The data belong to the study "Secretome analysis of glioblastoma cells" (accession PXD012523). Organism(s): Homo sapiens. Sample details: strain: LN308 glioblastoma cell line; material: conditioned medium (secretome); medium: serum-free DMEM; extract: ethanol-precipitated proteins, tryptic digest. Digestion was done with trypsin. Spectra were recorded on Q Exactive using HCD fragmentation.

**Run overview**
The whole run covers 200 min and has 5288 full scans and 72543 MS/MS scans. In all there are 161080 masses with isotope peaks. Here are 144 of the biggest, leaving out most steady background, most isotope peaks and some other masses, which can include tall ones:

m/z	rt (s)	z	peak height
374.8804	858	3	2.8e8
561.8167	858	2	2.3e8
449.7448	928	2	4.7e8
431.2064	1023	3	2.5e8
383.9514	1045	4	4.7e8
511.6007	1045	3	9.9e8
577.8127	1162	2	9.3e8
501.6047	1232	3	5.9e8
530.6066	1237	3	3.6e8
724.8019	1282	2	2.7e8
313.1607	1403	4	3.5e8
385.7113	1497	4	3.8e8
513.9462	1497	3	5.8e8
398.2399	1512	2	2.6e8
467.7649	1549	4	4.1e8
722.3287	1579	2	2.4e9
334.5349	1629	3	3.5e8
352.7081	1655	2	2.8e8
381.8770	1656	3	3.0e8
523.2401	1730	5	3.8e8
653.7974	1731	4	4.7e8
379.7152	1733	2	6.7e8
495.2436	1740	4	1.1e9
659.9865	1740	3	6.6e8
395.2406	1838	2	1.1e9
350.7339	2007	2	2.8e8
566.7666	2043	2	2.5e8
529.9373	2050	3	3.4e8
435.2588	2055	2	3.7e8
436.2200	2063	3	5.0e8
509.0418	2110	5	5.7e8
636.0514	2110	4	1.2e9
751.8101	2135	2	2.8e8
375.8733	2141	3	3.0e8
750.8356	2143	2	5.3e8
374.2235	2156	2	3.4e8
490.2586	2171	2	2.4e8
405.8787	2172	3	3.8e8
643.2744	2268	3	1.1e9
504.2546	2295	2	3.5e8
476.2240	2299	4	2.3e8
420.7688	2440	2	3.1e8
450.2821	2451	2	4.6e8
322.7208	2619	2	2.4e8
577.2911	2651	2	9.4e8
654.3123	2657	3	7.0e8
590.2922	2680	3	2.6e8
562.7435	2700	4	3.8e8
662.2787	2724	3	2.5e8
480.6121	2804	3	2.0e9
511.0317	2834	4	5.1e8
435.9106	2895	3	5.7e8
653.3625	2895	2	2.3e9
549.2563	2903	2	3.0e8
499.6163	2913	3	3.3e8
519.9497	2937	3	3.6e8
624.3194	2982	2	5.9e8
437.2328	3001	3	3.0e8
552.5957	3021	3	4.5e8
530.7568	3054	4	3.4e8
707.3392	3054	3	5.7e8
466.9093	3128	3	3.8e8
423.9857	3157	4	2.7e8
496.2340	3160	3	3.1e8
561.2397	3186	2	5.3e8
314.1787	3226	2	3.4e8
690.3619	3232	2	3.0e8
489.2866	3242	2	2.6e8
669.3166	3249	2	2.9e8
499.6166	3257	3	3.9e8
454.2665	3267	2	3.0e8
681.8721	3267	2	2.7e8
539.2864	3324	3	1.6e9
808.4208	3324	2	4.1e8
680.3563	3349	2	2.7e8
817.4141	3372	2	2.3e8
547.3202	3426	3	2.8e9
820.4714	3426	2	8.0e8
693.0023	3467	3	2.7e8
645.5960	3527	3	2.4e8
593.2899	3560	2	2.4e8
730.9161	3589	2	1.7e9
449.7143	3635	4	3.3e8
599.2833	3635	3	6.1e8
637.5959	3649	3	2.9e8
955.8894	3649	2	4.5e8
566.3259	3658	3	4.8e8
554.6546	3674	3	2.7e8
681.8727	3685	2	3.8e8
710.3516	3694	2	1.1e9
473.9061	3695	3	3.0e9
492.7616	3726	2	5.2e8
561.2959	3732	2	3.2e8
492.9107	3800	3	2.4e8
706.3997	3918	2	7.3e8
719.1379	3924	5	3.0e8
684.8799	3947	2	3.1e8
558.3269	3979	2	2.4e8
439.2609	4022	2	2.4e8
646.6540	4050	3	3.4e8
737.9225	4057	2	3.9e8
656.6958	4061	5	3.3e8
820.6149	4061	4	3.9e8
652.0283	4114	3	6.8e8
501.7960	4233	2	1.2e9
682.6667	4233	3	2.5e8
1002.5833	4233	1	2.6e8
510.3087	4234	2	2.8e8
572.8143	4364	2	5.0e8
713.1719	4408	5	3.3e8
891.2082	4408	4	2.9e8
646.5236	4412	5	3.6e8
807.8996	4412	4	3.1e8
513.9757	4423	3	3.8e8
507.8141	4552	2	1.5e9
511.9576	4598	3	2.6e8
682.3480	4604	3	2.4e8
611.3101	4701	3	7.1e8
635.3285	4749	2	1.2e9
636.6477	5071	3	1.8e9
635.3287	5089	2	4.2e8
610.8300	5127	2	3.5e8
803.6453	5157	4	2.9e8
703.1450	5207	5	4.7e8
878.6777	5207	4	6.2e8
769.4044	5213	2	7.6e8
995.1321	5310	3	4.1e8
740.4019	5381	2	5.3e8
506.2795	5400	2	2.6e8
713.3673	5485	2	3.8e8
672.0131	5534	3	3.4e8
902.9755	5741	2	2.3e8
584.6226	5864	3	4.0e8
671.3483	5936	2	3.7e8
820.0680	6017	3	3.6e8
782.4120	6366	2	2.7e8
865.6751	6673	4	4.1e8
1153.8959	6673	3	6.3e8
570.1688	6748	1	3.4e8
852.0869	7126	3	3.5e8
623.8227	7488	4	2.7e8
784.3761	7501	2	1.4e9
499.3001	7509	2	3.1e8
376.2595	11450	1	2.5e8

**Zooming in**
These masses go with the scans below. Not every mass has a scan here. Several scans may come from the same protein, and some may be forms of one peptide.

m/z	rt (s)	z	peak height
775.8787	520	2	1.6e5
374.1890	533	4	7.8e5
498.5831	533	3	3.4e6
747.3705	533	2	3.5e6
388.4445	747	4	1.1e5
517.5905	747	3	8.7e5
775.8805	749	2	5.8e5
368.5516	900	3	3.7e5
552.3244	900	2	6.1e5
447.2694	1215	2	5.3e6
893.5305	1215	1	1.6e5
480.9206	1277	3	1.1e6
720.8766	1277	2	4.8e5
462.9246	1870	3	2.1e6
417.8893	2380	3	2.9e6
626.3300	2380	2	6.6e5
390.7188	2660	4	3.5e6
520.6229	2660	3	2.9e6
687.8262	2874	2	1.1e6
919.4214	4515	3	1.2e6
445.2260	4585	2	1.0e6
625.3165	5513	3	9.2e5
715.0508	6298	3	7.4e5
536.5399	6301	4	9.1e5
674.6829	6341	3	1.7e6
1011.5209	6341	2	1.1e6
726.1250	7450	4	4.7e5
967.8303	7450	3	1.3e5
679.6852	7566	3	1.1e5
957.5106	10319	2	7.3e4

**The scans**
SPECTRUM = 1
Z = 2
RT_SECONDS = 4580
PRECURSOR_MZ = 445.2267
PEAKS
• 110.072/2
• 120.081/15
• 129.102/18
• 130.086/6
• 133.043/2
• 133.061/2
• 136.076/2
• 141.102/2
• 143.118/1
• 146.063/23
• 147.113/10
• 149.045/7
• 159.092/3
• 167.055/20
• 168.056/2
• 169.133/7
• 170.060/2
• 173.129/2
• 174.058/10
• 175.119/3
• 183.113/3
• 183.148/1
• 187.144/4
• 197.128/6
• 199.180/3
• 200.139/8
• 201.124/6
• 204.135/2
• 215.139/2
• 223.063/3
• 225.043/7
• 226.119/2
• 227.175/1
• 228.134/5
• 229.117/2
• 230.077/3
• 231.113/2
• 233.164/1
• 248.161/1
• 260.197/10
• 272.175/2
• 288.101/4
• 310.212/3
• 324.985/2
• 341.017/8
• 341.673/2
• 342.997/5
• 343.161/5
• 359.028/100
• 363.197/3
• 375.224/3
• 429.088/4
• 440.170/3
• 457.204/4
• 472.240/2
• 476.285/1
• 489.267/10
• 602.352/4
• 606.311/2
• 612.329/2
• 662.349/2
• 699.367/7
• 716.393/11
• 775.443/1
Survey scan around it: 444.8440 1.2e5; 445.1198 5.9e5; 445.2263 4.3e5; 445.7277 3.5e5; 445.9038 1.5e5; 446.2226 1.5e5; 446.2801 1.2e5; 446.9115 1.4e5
Leading candidate: (ac)-MNINDLK (confidence 0.99)
Source protein: UDP-N-acetylhexosamine pyrophosphorylase (UAP1, Q16222)
Peak annotations:
147.11 y1
260.20 y2
375.22 y3
489.27 y4
602.35 y5
716.39 y6
174.06 b1
288.10 b2
129.10 y1-H2O
130.09 y1-NH3
472.24 y4-NH3
699.37 y6-NH3
146.06 a1
343.16 internal IND
457.20 internal NIND

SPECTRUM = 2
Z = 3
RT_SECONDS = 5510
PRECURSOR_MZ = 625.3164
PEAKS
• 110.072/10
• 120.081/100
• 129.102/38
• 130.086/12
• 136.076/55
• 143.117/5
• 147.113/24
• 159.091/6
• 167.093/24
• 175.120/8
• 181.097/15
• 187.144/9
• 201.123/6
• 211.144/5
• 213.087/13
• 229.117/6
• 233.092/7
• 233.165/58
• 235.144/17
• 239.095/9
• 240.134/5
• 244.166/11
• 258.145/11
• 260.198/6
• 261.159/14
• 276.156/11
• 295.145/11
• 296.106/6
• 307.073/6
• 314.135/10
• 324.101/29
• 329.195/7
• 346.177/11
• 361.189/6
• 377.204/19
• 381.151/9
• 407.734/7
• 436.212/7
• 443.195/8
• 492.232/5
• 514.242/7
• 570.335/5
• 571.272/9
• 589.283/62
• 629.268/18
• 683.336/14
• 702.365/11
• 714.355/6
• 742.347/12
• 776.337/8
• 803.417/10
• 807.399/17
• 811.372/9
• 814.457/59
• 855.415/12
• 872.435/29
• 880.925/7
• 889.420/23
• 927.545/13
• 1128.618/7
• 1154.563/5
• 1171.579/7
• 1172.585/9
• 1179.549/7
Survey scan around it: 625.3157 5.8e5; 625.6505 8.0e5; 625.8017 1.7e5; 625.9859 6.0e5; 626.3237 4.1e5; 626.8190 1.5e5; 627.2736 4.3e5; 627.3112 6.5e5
Leading candidate: not identified

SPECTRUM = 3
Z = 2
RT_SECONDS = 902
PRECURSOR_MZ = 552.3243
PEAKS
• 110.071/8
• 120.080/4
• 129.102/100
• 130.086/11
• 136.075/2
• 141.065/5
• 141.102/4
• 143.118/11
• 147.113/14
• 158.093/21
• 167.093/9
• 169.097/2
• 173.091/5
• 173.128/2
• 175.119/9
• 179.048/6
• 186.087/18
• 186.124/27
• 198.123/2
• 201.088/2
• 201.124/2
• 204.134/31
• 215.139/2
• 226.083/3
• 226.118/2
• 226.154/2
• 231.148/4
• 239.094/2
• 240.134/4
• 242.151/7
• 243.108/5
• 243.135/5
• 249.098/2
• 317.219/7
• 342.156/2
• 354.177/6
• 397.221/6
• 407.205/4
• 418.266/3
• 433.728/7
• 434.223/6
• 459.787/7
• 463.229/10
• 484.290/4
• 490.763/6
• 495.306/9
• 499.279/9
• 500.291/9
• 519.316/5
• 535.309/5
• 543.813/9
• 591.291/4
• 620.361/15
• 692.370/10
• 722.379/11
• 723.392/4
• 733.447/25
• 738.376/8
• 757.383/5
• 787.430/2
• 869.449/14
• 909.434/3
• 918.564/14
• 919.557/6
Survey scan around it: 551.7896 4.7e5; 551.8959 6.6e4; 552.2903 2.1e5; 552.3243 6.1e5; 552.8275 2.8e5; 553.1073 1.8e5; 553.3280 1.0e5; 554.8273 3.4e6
Leading candidate: NAGKLTTTIGK (confidence 0.99)
Source protein: Glypican-3 (GPC3, P51654)
Peak annotations:
147.11 y1
204.13 y2
317.22 y3
418.27 y4
519.32 y5
620.36 y6
733.45 y7
918.56 y9
459.79 y9++
495.31 y10++
186.09 b2
243.11 b3
484.29 b5
787.43 b8
129.10 y1-H2O
130.09 y1-NH3
186.12 y2-H2O
226.08 b3-NH3
354.18 b4-NH3
158.09 a2
543.81 precursor-NH3++

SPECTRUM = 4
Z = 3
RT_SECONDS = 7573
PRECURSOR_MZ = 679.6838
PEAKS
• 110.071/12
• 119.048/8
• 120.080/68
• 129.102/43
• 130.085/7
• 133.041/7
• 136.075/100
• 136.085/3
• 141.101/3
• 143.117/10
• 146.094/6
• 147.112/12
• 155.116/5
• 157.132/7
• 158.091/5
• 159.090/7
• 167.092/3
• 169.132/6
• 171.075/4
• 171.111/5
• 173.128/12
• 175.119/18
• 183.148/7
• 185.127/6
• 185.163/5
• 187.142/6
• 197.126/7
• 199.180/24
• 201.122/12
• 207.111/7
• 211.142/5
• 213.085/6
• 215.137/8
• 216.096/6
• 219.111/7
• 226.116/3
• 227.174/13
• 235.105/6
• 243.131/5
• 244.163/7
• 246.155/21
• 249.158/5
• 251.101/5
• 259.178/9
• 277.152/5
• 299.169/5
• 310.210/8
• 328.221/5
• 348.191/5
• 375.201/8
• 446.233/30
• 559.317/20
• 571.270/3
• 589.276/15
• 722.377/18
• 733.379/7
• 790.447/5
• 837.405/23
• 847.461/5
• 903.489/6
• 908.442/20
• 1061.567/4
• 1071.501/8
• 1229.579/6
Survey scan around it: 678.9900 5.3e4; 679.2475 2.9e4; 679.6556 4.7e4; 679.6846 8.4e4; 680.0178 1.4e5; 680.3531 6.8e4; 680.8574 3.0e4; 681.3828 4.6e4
Leading candidate: LLTVFAYGTYADYLAEAR (confidence 0.99)
Source protein: COP9 signalosome complex subunit 7a (COPS7A, Q9UBW8)
Peak annotations:
175.12 y1
246.16 y2
375.20 y3
446.23 y4
559.32 y5
722.38 y6
837.41 y7
908.44 y8
1071.50 y9
1229.58 y11
227.17 b2
328.22 b3
158.09 y1-NH3
310.21 b3-H2O
790.45 b7-H2O
847.46 b8-H2O
199.18 a2
157.13 internal LA-CO
173.13 internal TV-CO
185.13 internal LA
187.14 internal LT-CO
197.13 internal LT-H2O
201.12 internal TV
207.11 internal AY-CO
215.14 internal LT
219.11 internal FA
235.11 internal AY
249.16 internal YL-CO
277.15 internal YL
348.19 internal TVF
120.08 Imm-F
136.08 Imm-Y

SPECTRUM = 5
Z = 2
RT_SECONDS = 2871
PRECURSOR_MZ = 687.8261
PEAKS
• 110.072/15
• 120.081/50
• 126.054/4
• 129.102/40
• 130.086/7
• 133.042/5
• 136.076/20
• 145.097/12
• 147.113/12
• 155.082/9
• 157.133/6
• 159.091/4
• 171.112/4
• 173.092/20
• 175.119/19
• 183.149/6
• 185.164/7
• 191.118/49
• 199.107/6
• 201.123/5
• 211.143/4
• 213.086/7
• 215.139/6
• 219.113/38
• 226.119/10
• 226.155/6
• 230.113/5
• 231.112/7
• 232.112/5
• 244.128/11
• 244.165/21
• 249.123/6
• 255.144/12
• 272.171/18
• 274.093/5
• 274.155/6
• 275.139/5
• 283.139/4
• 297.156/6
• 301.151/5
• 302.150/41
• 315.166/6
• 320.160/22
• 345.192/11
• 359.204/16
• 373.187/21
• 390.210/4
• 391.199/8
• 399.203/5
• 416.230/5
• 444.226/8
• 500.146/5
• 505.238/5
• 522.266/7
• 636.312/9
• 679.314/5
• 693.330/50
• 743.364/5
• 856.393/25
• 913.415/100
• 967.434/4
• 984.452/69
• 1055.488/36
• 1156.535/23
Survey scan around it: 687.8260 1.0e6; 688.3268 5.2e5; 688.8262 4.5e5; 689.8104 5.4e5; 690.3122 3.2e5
Leading candidate: AFTAAGYGNYSPR (confidence 0.99)
Source protein: Ephrin type-A receptor 7 (EPHA7, Q15375)
Peak annotations:
175.12 y1
272.17 y2
359.20 y3
522.27 y4
636.31 y5
693.33 y6
856.39 y7
913.42 y8
984.45 y9
1055.49 y10
1156.54 y11
219.11 b2
320.16 b3
391.20 b4
255.14 y2-NH3
505.24 y4-NH3
967.43 y9-NH3
302.15 b3-H2O
373.19 b4-H2O
444.23 b5-H2O
191.12 a2
679.31 precursor-NH3++
145.10 internal TA-CO
155.08 internal TA-H2O
173.09 internal TA
226.12 internal TAA-H2O
231.11 internal FT-H2O
244.13 internal TAA
249.12 internal FT
301.15 internal TAAG
120.08 Imm-F
136.08 Imm-Y

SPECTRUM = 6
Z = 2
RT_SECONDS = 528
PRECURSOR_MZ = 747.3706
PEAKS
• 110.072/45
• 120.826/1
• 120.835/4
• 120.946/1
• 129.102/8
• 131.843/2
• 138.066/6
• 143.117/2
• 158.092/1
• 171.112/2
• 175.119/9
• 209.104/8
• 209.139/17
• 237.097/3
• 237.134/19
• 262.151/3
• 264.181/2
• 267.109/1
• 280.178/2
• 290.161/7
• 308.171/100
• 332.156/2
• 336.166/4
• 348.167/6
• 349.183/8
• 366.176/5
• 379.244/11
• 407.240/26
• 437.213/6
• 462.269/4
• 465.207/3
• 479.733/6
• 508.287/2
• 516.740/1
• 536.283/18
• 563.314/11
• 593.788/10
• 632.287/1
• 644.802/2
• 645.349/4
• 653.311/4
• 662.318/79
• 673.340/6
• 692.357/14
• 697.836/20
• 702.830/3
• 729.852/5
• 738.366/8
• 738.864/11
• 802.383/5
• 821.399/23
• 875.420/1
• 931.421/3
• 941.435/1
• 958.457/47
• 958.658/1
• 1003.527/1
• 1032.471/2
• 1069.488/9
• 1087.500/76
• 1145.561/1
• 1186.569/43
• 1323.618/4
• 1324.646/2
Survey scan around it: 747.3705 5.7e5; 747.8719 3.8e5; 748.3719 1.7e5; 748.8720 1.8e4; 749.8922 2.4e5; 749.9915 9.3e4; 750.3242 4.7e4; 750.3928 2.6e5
Leading candidate: VAHVEHEETLSSR (confidence 0.99)
Source protein: Glypican-3 (GPC3, P51654)
Peak annotations:
175.12 y1
262.15 y2
349.18 y3
462.27 y4
563.31 y5
692.36 y6
821.40 y7
958.46 y8
479.73 y8++
1087.50 y9
1186.57 y10
593.79 y10++
1323.62 y11
662.32 y11++
697.84 y12++
171.11 b2
308.17 b3
407.24 b4
536.28 b5
673.34 b6
802.38 b7
931.42 b8
1032.47 b9
516.74 b9++
1145.56 b10
158.09 y1-NH3
332.16 y3-NH3
941.44 y8-NH3
1069.49 y9-H2O
653.31 y11-H2O++
290.16 b3-H2O
143.12 a2
280.18 a3
379.24 a4
508.29 a5
645.35 a6
738.37 precursor-H2O++
209.10 internal AH
209.14 internal HV-CO
237.13 internal HV
267.11 internal EH
348.17 internal HVE-H2O
366.18 internal HVE
437.21 internal AHVE
110.07 Imm-H
738.86 precursor-H2O++ 13C

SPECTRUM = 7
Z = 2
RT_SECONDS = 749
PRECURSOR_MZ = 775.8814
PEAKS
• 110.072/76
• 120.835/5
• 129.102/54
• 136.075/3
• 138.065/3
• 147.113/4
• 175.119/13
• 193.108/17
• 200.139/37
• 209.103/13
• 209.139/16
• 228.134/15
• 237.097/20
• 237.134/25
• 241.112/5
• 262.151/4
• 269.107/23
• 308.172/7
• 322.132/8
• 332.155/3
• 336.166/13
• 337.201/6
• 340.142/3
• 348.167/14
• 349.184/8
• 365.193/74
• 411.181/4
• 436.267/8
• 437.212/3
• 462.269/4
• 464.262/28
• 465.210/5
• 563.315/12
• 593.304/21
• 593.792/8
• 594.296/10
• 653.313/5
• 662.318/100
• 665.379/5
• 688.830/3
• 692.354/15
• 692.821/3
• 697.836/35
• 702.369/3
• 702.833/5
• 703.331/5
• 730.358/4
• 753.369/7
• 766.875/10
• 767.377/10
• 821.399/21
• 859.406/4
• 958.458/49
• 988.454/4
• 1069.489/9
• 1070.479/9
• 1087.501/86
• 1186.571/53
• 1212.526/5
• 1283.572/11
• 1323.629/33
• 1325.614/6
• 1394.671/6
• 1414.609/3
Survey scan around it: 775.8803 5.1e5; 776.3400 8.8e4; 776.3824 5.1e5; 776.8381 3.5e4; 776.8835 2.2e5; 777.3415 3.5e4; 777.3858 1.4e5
Against scan 6, the neutral mass is about 57.02 Da heavier. The peaks in common include that scan's y7, y8, y9, y10, y10++, y11, y11++ and y12++. Shifted by that mass: that scan's b2 to 228.13, b3 to 365.19, b4 to 464.26, b5 to 593.30, b6 to 730.36.
Leading candidate: (cam)-VAHVEHEETLSSR (confidence 0.85); or none of these (confidence 0.15)
Source protein: Glypican-3 (GPC3, P51654)
Peak annotations:
175.12 y1
262.15 y2
349.18 y3
462.27 y4
563.32 y5
692.35 y6
821.40 y7
958.46 y8
1087.50 y9
1186.57 y10
593.79 y10++
1323.63 y11
662.32 y11++
1394.67 y12
697.84 y12++
228.13 b2
365.19 b3
464.26 b4
593.30 b5
730.36 b6
859.41 b7
988.45 b8
688.83 b12++
332.16 y3-NH3
1069.49 y9-H2O
1070.48 y9-NH3
653.31 y11-H2O++
129.10 a1
200.14 a2
337.20 a3
436.27 a4
702.37 a6
766.88 precursor-H2O++
209.10 internal AH
209.14 internal HV-CO
237.13 internal HV
308.17 internal AHV
437.21 internal AHVE
110.07 Imm-H
594.30 y10++ 13C
767.38 precursor-H2O++ 13C

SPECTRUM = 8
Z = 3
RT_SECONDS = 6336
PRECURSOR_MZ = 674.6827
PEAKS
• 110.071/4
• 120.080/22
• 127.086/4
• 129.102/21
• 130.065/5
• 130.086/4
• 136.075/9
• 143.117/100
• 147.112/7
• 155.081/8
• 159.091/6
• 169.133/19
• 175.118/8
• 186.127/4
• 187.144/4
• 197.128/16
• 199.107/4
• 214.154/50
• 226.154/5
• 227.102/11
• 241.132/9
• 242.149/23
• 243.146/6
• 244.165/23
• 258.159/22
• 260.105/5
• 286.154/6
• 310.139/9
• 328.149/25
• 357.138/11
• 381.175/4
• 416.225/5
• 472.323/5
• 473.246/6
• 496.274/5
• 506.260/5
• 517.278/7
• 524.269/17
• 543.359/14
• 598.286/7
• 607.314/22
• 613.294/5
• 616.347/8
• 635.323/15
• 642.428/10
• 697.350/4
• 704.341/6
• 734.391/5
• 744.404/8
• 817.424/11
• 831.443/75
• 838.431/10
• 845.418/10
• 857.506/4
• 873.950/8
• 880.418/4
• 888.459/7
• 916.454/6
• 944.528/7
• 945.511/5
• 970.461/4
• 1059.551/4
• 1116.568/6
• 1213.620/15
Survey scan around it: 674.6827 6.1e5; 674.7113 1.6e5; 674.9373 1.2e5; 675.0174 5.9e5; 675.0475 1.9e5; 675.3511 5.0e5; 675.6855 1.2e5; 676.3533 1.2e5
Leading candidate: WVPETPVPGSDLQVC(cam)LPK (confidence 0.99)
Source protein: Glypican-3 (GPC3, P51654)
Peak annotations:
147.11 y1
244.17 y2
517.28 y4
616.35 y5
744.40 y6
1059.55 y9
1116.57 y10
1213.62 y11
607.31 y11++
286.15 b2
613.29 b5
129.10 y1-H2O
130.09 y1-NH3
226.15 y2-H2O
888.46 b8-H2O
258.16 a2
159.09 Imm-W

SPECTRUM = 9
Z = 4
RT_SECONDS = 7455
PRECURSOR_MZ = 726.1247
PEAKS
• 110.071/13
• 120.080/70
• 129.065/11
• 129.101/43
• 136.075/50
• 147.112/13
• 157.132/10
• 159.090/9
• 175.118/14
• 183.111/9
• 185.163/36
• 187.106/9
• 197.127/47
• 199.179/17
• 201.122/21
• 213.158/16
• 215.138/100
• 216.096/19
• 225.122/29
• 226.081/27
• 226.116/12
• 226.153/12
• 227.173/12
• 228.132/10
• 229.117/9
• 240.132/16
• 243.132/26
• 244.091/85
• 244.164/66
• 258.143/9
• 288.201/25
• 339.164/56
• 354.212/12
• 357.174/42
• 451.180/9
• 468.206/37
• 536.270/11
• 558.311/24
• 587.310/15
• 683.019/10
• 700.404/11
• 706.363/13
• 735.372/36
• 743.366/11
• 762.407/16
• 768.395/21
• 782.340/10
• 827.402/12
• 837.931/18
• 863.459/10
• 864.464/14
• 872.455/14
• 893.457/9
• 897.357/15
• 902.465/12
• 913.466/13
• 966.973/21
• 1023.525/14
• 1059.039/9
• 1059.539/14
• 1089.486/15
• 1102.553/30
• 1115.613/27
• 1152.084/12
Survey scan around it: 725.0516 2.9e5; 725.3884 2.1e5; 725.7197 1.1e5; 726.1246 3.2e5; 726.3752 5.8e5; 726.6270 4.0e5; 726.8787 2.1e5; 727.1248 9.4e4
Leading candidate: ELNELVSAIEEHFFQPQKYNLQPK (confidence 0.99)
Source protein: Phosphopentomutase (PGM2, Q96G03)
Peak annotations:
147.11 y1
244.16 y2
762.41 y6
1115.61 y9
558.31 y9++
837.93 y13++
902.47 y14++
966.97 y15++
1023.53 y16++
1059.04 y17++
706.36 y17+++
1102.55 y18++
735.37 y18+++
768.40 y19+++
243.13 b2
357.17 b3
1152.08 b19++
129.10 y1-H2O
226.15 y2-H2O
354.21 y3-H2O
893.46 y14-H2O++
225.12 b2-H2O
339.16 b3-H2O
468.21 b4-H2O
215.14 a2
185.16 internal LV-CO
187.11 internal VS
213.16 internal LV
216.10 internal NE-CO
226.08 internal NE-H2O
226.12 internal QP
228.13 internal LN
240.13 internal VSA-H2O
244.09 internal NE
258.14 internal VSA
110.07 Imm-H
120.08 Imm-F
136.08 Imm-Y
1059.54 y17++ 13C

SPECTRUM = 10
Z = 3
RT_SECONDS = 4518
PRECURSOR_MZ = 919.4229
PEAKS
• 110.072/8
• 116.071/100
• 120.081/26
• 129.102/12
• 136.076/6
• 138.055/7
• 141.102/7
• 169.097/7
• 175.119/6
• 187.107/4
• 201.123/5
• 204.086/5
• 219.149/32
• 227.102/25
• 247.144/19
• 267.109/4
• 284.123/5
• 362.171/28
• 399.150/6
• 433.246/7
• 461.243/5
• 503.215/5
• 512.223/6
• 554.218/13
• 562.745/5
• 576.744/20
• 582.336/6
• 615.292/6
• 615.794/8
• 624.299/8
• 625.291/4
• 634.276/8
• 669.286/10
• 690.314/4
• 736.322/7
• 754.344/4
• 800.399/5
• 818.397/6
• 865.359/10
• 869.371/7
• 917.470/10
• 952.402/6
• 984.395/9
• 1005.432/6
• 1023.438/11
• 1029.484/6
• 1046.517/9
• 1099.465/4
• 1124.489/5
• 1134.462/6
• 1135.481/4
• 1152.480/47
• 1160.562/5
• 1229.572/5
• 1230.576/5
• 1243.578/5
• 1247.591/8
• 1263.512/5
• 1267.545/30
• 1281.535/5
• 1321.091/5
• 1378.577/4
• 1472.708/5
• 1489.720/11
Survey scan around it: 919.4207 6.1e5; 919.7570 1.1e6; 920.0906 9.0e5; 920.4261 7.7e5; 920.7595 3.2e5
Leading candidate: VFDVNDKVENSLEPADDTVHESAEP (confidence 0.99)
Source protein: Ephrin-A5 (EFNA5, P52803)
Peak annotations:
116.07 y1
669.29 y6
1099.47 y10
1267.55 y12
634.28 y12++
247.14 b2
362.17 b3
461.24 b4
690.31 b6
818.40 b7
917.47 b8
1046.52 b9
1160.56 b10
1247.59 b11
624.30 b11++
1489.72 b13
1321.09 b24++
227.10 y2-H2O
1152.48 y11-H2O
576.74 y11-H2O++
1378.58 y13-H2O
800.40 b7-H2O
1029.48 b9-NH3
1229.57 b11-H2O
1230.58 b11-NH3
615.29 b11-H2O++
615.79 b11-NH3++
1472.71 b13-NH3
219.15 a2
433.25 a4
141.10 internal PA-CO
169.10 internal PA
201.12 internal SL
267.11 internal HE
284.12 internal PAD
399.15 internal PADD
110.07 Imm-H
120.08 Imm-F

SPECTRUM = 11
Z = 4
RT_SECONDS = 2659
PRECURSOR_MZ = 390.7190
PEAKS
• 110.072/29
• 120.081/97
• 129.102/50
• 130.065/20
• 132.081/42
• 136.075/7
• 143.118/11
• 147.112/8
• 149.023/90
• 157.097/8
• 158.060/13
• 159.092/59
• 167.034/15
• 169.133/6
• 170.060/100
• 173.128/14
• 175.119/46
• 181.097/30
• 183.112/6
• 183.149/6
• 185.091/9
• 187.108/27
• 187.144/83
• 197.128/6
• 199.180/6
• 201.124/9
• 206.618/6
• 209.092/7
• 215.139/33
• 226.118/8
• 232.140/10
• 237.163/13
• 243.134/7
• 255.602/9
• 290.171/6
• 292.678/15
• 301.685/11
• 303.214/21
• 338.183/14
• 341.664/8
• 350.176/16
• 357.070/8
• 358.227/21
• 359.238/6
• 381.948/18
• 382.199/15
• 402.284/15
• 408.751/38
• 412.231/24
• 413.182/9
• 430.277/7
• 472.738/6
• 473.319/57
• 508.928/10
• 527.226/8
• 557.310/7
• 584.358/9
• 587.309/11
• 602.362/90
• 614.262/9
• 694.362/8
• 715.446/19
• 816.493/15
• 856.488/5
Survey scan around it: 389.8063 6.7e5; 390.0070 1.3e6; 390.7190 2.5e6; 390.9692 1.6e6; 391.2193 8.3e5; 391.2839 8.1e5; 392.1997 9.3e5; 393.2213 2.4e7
Leading candidate: WDKNSLTLEAVKR (confidence 0.99)
Source protein: Phosphopentomutase (PGM2, Q96G03)
Peak annotations:
175.12 y1
303.21 y2
402.28 y3
473.32 y4
237.16 y4++
602.36 y5
301.69 y5++
715.45 y6
358.23 y6++
816.49 y7
408.75 y7++
584.36 y5-H2O
292.68 y5-H2O++
413.18 b3-NH3
527.23 b4-NH3
614.26 b5-NH3
159.09 Imm-W

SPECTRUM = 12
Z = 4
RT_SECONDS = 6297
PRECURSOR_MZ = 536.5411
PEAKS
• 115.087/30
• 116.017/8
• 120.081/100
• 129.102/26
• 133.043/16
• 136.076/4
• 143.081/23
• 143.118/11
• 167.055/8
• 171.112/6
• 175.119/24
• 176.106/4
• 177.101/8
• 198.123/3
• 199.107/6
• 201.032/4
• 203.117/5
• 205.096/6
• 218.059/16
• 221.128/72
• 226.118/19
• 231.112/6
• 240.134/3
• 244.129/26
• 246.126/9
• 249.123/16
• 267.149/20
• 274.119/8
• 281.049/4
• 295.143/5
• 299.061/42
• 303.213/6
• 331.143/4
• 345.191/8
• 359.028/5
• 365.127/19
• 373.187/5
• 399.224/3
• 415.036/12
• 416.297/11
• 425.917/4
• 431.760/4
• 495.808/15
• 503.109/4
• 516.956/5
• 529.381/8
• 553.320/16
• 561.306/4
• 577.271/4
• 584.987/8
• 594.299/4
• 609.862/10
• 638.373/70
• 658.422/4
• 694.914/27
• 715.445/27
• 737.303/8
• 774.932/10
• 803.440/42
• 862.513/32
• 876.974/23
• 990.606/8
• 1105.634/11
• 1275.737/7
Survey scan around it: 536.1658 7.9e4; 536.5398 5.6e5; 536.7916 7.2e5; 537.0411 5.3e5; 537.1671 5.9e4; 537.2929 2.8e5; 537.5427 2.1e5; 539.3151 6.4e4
Leading candidate: AATFFGC(cam)IGIDKFGEILKR (confidence 0.99)
Source protein: Adenosine kinase (ADK, P55263)
Peak annotations:
175.12 y1
303.21 y2
416.30 y3
529.38 y4
658.42 y5
715.45 y6
862.51 y7
431.76 y7++
990.61 y8
495.81 y8++
1105.63 y9
553.32 y9++
609.86 y10++
1275.74 y11
638.37 y11++
425.92 y11+++
694.91 y12++
774.93 y13++
516.96 y13+++
803.44 y14++
876.97 y15++
584.99 y15+++
143.08 b2
244.13 b3
226.12 b3-H2O
373.19 b4-H2O
577.27 b6-H2O
737.30 b7-H2O
115.09 a2
143.12 internal IG-CO
171.11 internal IG
177.10 internal FG-CO
205.10 internal FG
218.06 internal GC(cam)
221.13 internal TF-CO
231.11 internal TF-H2O
246.13 internal C(cam)I-CO
249.12 internal TF
267.15 internal FF-CO
274.12 internal C(cam)I
295.14 internal FF
331.14 internal GC(cam)I
365.13 internal FGC(cam)
399.22 internal IGID
120.08 Imm-F
133.04 Imm-C(cam)

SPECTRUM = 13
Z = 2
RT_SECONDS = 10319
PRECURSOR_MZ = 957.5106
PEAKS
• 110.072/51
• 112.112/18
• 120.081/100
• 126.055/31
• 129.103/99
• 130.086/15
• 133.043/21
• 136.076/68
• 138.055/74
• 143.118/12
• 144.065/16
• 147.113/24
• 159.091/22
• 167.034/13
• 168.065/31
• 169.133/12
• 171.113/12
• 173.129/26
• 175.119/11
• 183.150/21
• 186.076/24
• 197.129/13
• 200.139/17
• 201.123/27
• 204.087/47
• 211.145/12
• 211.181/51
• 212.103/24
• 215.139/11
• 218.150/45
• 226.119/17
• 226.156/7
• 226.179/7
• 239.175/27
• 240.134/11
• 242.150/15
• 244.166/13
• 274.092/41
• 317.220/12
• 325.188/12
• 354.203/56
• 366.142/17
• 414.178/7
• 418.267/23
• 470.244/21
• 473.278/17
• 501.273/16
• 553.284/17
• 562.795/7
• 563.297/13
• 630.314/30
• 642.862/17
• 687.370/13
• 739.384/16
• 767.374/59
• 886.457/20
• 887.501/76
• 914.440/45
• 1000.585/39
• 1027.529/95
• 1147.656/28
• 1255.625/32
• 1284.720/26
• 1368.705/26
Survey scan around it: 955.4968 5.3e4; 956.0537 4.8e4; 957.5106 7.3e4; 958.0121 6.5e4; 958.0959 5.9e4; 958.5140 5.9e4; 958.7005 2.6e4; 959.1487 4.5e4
Leading candidate: no reliable match

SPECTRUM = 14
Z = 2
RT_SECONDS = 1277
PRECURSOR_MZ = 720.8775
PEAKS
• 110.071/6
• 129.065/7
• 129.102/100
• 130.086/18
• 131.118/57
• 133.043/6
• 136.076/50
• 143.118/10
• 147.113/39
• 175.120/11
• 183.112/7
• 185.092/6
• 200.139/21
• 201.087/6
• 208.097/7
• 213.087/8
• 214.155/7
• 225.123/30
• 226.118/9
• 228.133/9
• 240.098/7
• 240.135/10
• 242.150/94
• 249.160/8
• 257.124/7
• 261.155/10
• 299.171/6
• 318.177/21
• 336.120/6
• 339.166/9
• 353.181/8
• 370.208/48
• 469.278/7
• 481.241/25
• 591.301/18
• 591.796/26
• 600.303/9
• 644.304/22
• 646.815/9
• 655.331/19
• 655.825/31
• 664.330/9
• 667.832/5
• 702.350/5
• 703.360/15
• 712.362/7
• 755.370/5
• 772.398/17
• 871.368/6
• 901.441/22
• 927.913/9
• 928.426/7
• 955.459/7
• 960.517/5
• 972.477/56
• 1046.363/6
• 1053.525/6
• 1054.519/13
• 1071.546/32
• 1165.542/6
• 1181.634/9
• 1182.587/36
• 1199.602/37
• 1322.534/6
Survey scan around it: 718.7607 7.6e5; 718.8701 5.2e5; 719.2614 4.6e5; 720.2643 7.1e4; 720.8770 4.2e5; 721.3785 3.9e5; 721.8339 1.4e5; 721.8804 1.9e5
Leading candidate: LQQVAEKYYGNK (confidence 0.99)
Source protein: UDP-N-acetylhexosamine pyrophosphorylase (UAP1, Q16222)
Peak annotations:
147.11 y1
261.16 y2
318.18 y3
481.24 y4
644.30 y5
772.40 y6
901.44 y7
972.48 y8
1071.55 y9
1199.60 y10
600.30 y10++
664.33 y11++
242.15 b2
370.21 b3
469.28 b4
960.52 b8
129.10 y1-H2O
130.09 y1-NH3
755.37 y6-NH3
955.46 y8-NH3
1054.52 y9-NH3
1182.59 y10-NH3
591.30 y10-H2O++
591.80 y10-NH3++
655.33 y11-H2O++
655.83 y11-NH3++
225.12 b2-NH3
353.18 b3-NH3
214.16 a2
712.36 precursor-NH3++
200.14 internal QV-CO
201.09 internal AE
228.13 internal QV
257.12 internal QQ
299.17 internal QVA
136.08 Imm-Y

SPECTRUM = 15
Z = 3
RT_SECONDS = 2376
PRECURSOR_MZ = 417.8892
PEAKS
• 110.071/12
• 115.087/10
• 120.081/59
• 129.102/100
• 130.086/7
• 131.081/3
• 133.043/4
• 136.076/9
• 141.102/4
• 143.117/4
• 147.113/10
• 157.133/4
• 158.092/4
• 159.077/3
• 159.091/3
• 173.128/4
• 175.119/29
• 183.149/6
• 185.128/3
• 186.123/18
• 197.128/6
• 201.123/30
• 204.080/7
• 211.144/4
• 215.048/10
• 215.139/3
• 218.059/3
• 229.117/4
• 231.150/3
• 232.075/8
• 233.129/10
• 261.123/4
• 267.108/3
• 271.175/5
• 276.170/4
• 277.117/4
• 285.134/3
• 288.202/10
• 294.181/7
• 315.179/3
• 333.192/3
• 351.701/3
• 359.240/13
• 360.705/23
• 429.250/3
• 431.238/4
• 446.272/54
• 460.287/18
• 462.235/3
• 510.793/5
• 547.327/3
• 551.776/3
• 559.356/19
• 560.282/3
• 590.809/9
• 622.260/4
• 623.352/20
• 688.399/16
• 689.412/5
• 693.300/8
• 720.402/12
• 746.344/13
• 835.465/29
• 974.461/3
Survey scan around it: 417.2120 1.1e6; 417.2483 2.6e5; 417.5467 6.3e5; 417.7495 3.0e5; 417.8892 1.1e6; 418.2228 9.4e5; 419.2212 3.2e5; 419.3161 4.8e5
Leading candidate: AC(cam)GKFEISAIR (confidence 0.99)
Source protein: Phosphopentomutase (PGM2, Q96G03)
Peak annotations:
175.12 y1
288.20 y2
359.24 y3
446.27 y4
559.36 y5
688.40 y6
835.47 y7
510.79 y9++
590.81 y10++
232.08 b2
693.30 b6
158.09 y1-NH3
271.18 y2-NH3
204.08 a2
333.19 internal GKF
462.24 internal GKFE
120.08 Imm-F
133.04 Imm-C(cam)
Further peaks fit a co-eluting peptide: FKDLGEEHFK, charge 3, m/z 417.21; its peaks: y1 147.11, b2 276.17, y2 294.18, y3 431.24, y4 560.28, y6 746.34, y8 974.46

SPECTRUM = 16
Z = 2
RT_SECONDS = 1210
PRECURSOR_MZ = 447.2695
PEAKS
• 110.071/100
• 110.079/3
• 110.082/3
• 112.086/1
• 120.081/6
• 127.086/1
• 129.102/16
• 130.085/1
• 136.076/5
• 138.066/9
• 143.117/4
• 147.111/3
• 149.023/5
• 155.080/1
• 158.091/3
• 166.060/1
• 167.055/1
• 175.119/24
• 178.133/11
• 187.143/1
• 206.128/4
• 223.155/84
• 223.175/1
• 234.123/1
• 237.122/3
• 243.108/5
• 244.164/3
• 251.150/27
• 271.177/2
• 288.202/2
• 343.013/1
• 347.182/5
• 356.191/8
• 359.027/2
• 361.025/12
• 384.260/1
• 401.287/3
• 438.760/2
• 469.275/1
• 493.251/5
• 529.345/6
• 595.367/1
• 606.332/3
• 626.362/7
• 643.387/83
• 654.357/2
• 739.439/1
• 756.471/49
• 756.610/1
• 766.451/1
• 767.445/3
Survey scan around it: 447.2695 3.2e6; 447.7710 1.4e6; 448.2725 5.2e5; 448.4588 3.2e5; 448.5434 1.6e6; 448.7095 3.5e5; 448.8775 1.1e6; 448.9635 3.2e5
Leading candidate: HINQLLR (confidence 0.90); or HLNQLIR (confidence 0.10)
Source protein: Glypican-3 (GPC3, P51654) (or a close relative)
Peak annotations (best match):
175.12 y1
288.20 y2
401.29 y3
529.35 y4
643.39 y5
756.47 y6
251.15 b2
493.25 b4
606.33 b5
158.09 y1-NH3
271.18 y2-NH3
384.26 y3-NH3
626.36 y5-NH3
739.44 y6-NH3
347.18 b3-H2O
223.16 a2
438.76 precursor-NH3++
243.11 internal NQ
356.19 internal INQ
469.28 internal INQL
110.07 Imm-H
112.09 Imm-R-NH3

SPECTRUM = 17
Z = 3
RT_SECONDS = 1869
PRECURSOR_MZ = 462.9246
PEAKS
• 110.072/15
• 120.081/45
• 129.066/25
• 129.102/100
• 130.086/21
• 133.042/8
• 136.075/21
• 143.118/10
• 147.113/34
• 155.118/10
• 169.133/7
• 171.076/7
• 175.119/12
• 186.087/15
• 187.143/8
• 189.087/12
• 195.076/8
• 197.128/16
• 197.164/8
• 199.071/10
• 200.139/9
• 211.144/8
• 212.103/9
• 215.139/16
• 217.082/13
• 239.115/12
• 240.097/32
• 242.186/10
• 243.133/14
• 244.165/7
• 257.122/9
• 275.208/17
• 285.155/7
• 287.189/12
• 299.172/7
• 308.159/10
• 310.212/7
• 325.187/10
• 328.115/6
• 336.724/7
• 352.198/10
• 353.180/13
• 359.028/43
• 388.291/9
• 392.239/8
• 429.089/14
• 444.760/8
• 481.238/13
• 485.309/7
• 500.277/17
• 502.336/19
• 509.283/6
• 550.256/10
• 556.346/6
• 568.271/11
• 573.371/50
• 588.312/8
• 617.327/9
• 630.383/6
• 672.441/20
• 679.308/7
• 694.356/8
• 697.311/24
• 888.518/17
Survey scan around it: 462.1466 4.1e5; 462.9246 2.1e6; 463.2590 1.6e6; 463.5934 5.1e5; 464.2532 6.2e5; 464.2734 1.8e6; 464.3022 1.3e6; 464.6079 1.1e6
Leading candidate: QQIESEVANLKK (confidence 0.99)
Source protein: COP9 signalosome complex subunit 7a (COPS7A, Q9UBW8)
Peak annotations:
147.11 y1
275.21 y2
388.29 y3
502.34 y4
573.37 y5
287.19 y5++
672.44 y6
336.72 y6++
888.52 y8
444.76 y8++
509.28 y9++
257.12 b2
129.10 y1-H2O
130.09 y1-NH3
485.31 y4-NH3
556.35 y5-NH3
392.24 y7-H2O++
500.28 y9-H2O++
239.12 b2-H2O
240.10 b2-NH3
352.20 b3-H2O
353.18 b3-NH3
481.24 b4-H2O
568.27 b5-H2O
697.31 b6-H2O
285.16 internal VAN
299.17 internal ANL

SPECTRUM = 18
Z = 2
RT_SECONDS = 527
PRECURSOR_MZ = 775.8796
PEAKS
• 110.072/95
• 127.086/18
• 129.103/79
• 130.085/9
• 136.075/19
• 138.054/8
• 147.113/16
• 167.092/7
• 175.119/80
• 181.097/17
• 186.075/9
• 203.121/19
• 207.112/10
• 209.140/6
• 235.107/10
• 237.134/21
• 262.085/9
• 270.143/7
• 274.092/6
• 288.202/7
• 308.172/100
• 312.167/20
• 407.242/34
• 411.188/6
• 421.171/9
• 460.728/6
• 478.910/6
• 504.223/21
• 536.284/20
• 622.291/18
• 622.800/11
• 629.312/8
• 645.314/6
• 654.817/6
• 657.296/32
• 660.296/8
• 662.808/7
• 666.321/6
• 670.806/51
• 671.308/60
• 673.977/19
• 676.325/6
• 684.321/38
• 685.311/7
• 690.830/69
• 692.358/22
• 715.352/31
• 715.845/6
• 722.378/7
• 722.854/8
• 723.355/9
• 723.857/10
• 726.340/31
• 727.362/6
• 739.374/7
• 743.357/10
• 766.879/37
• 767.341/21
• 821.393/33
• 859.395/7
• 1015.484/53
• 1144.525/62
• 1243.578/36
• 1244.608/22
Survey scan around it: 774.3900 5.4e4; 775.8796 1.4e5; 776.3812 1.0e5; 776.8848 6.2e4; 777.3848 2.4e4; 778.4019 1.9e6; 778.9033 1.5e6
The same precursor as scan 7, but 4 min earlier. A modification may sit on another residue here, which would move the fragments between the two sites. The peaks in common include scan 7's b7, y1, y6 and y7.
Leading candidate: VAHVEH(cam)EETLSSR (confidence 0.75); or none of these (confidence 0.25)
Source protein: Glypican-3 (GPC3, P51654), if the peptide is right
Peak annotations:
175.12 y1
692.36 y6
821.39 y7
1015.48 y8
1144.53 y9
1243.58 y10
622.29 y10++
690.83 y11++
726.34 y12++
308.17 b3
407.24 b4
536.28 b5
859.40 b7
645.31 b11++
766.88 precursor-H2O++
209.14 internal HV-CO
237.13 internal HV
110.07 Imm-H

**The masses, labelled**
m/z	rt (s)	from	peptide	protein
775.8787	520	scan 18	VAHVEH(cam)EETLSSR (uncertain)	GPC3, if the peptide is right
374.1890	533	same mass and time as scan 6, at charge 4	VAHVEHEETLSSR	GPC3
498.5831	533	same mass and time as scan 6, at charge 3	VAHVEHEETLSSR	GPC3
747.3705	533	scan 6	VAHVEHEETLSSR	GPC3
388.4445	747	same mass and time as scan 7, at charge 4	(cam)-VAHVEHEETLSSR	GPC3
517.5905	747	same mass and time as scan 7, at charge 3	(cam)-VAHVEHEETLSSR	GPC3
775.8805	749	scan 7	(cam)-VAHVEHEETLSSR	GPC3
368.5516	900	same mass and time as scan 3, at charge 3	NAGKLTTTIGK	GPC3
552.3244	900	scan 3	NAGKLTTTIGK	GPC3
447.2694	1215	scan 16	HINQLLR	GPC3 (or a close relative)
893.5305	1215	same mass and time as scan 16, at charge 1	HINQLLR	GPC3 (or a close relative)
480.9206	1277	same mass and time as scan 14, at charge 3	LQQVAEKYYGNK	UAP1
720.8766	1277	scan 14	LQQVAEKYYGNK	UAP1
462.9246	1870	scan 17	QQIESEVANLKK	COPS7A
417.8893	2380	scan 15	AC(cam)GKFEISAIR	PGM2
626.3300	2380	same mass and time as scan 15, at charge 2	AC(cam)GKFEISAIR	PGM2
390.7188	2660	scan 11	WDKNSLTLEAVKR	PGM2
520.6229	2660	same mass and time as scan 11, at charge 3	WDKNSLTLEAVKR	PGM2
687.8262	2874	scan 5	AFTAAGYGNYSPR	EPHA7
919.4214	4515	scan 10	VFDVNDKVENSLEPADDTVHESAEP	EFNA5
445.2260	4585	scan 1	(ac)-MNINDLK	UAP1
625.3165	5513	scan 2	no label	-
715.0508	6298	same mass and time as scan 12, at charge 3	AATFFGC(cam)IGIDKFGEILKR	ADK
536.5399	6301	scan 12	AATFFGC(cam)IGIDKFGEILKR	ADK
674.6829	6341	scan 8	WVPETPVPGSDLQVC(cam)LPK	GPC3
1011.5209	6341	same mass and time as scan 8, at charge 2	WVPETPVPGSDLQVC(cam)LPK	GPC3
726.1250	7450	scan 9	ELNELVSAIEEHFFQPQKYNLQPK	PGM2
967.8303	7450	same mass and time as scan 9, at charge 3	ELNELVSAIEEHFFQPQKYNLQPK	PGM2
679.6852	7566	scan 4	LLTVFAYGTYADYLAEAR	COPS7A
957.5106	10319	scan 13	no label	-

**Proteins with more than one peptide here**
- Scans 1 and 14: 2 peptides of UDP-N-acetylhexosamine pyrophosphorylase (UAP1, Q16222). These scans cover residues 1-7 and 146-157 of its 522 residues.
- Scans 3, 6, 7, 8 and 16: 4 peptides of Glypican-3 (GPC3, P51654). These scans cover residues 51-68, 337-347, 375-387 and 468-474 of its 580 residues. 1 of the peptides could also come from a close relative. Scan 18 may belong here too.
- Scans 4 and 17: 2 peptides of COP9 signalosome complex subunit 7a (COPS7A, Q9UBW8). These scans cover residues 66-83 and 207-218 of its 275 residues.
- Scans 9, 11 and 15: 3 peptides of Phosphopentomutase (PGM2, Q96G03). These scans cover residues 25-37, 509-519 and 587-610 of its 612 residues.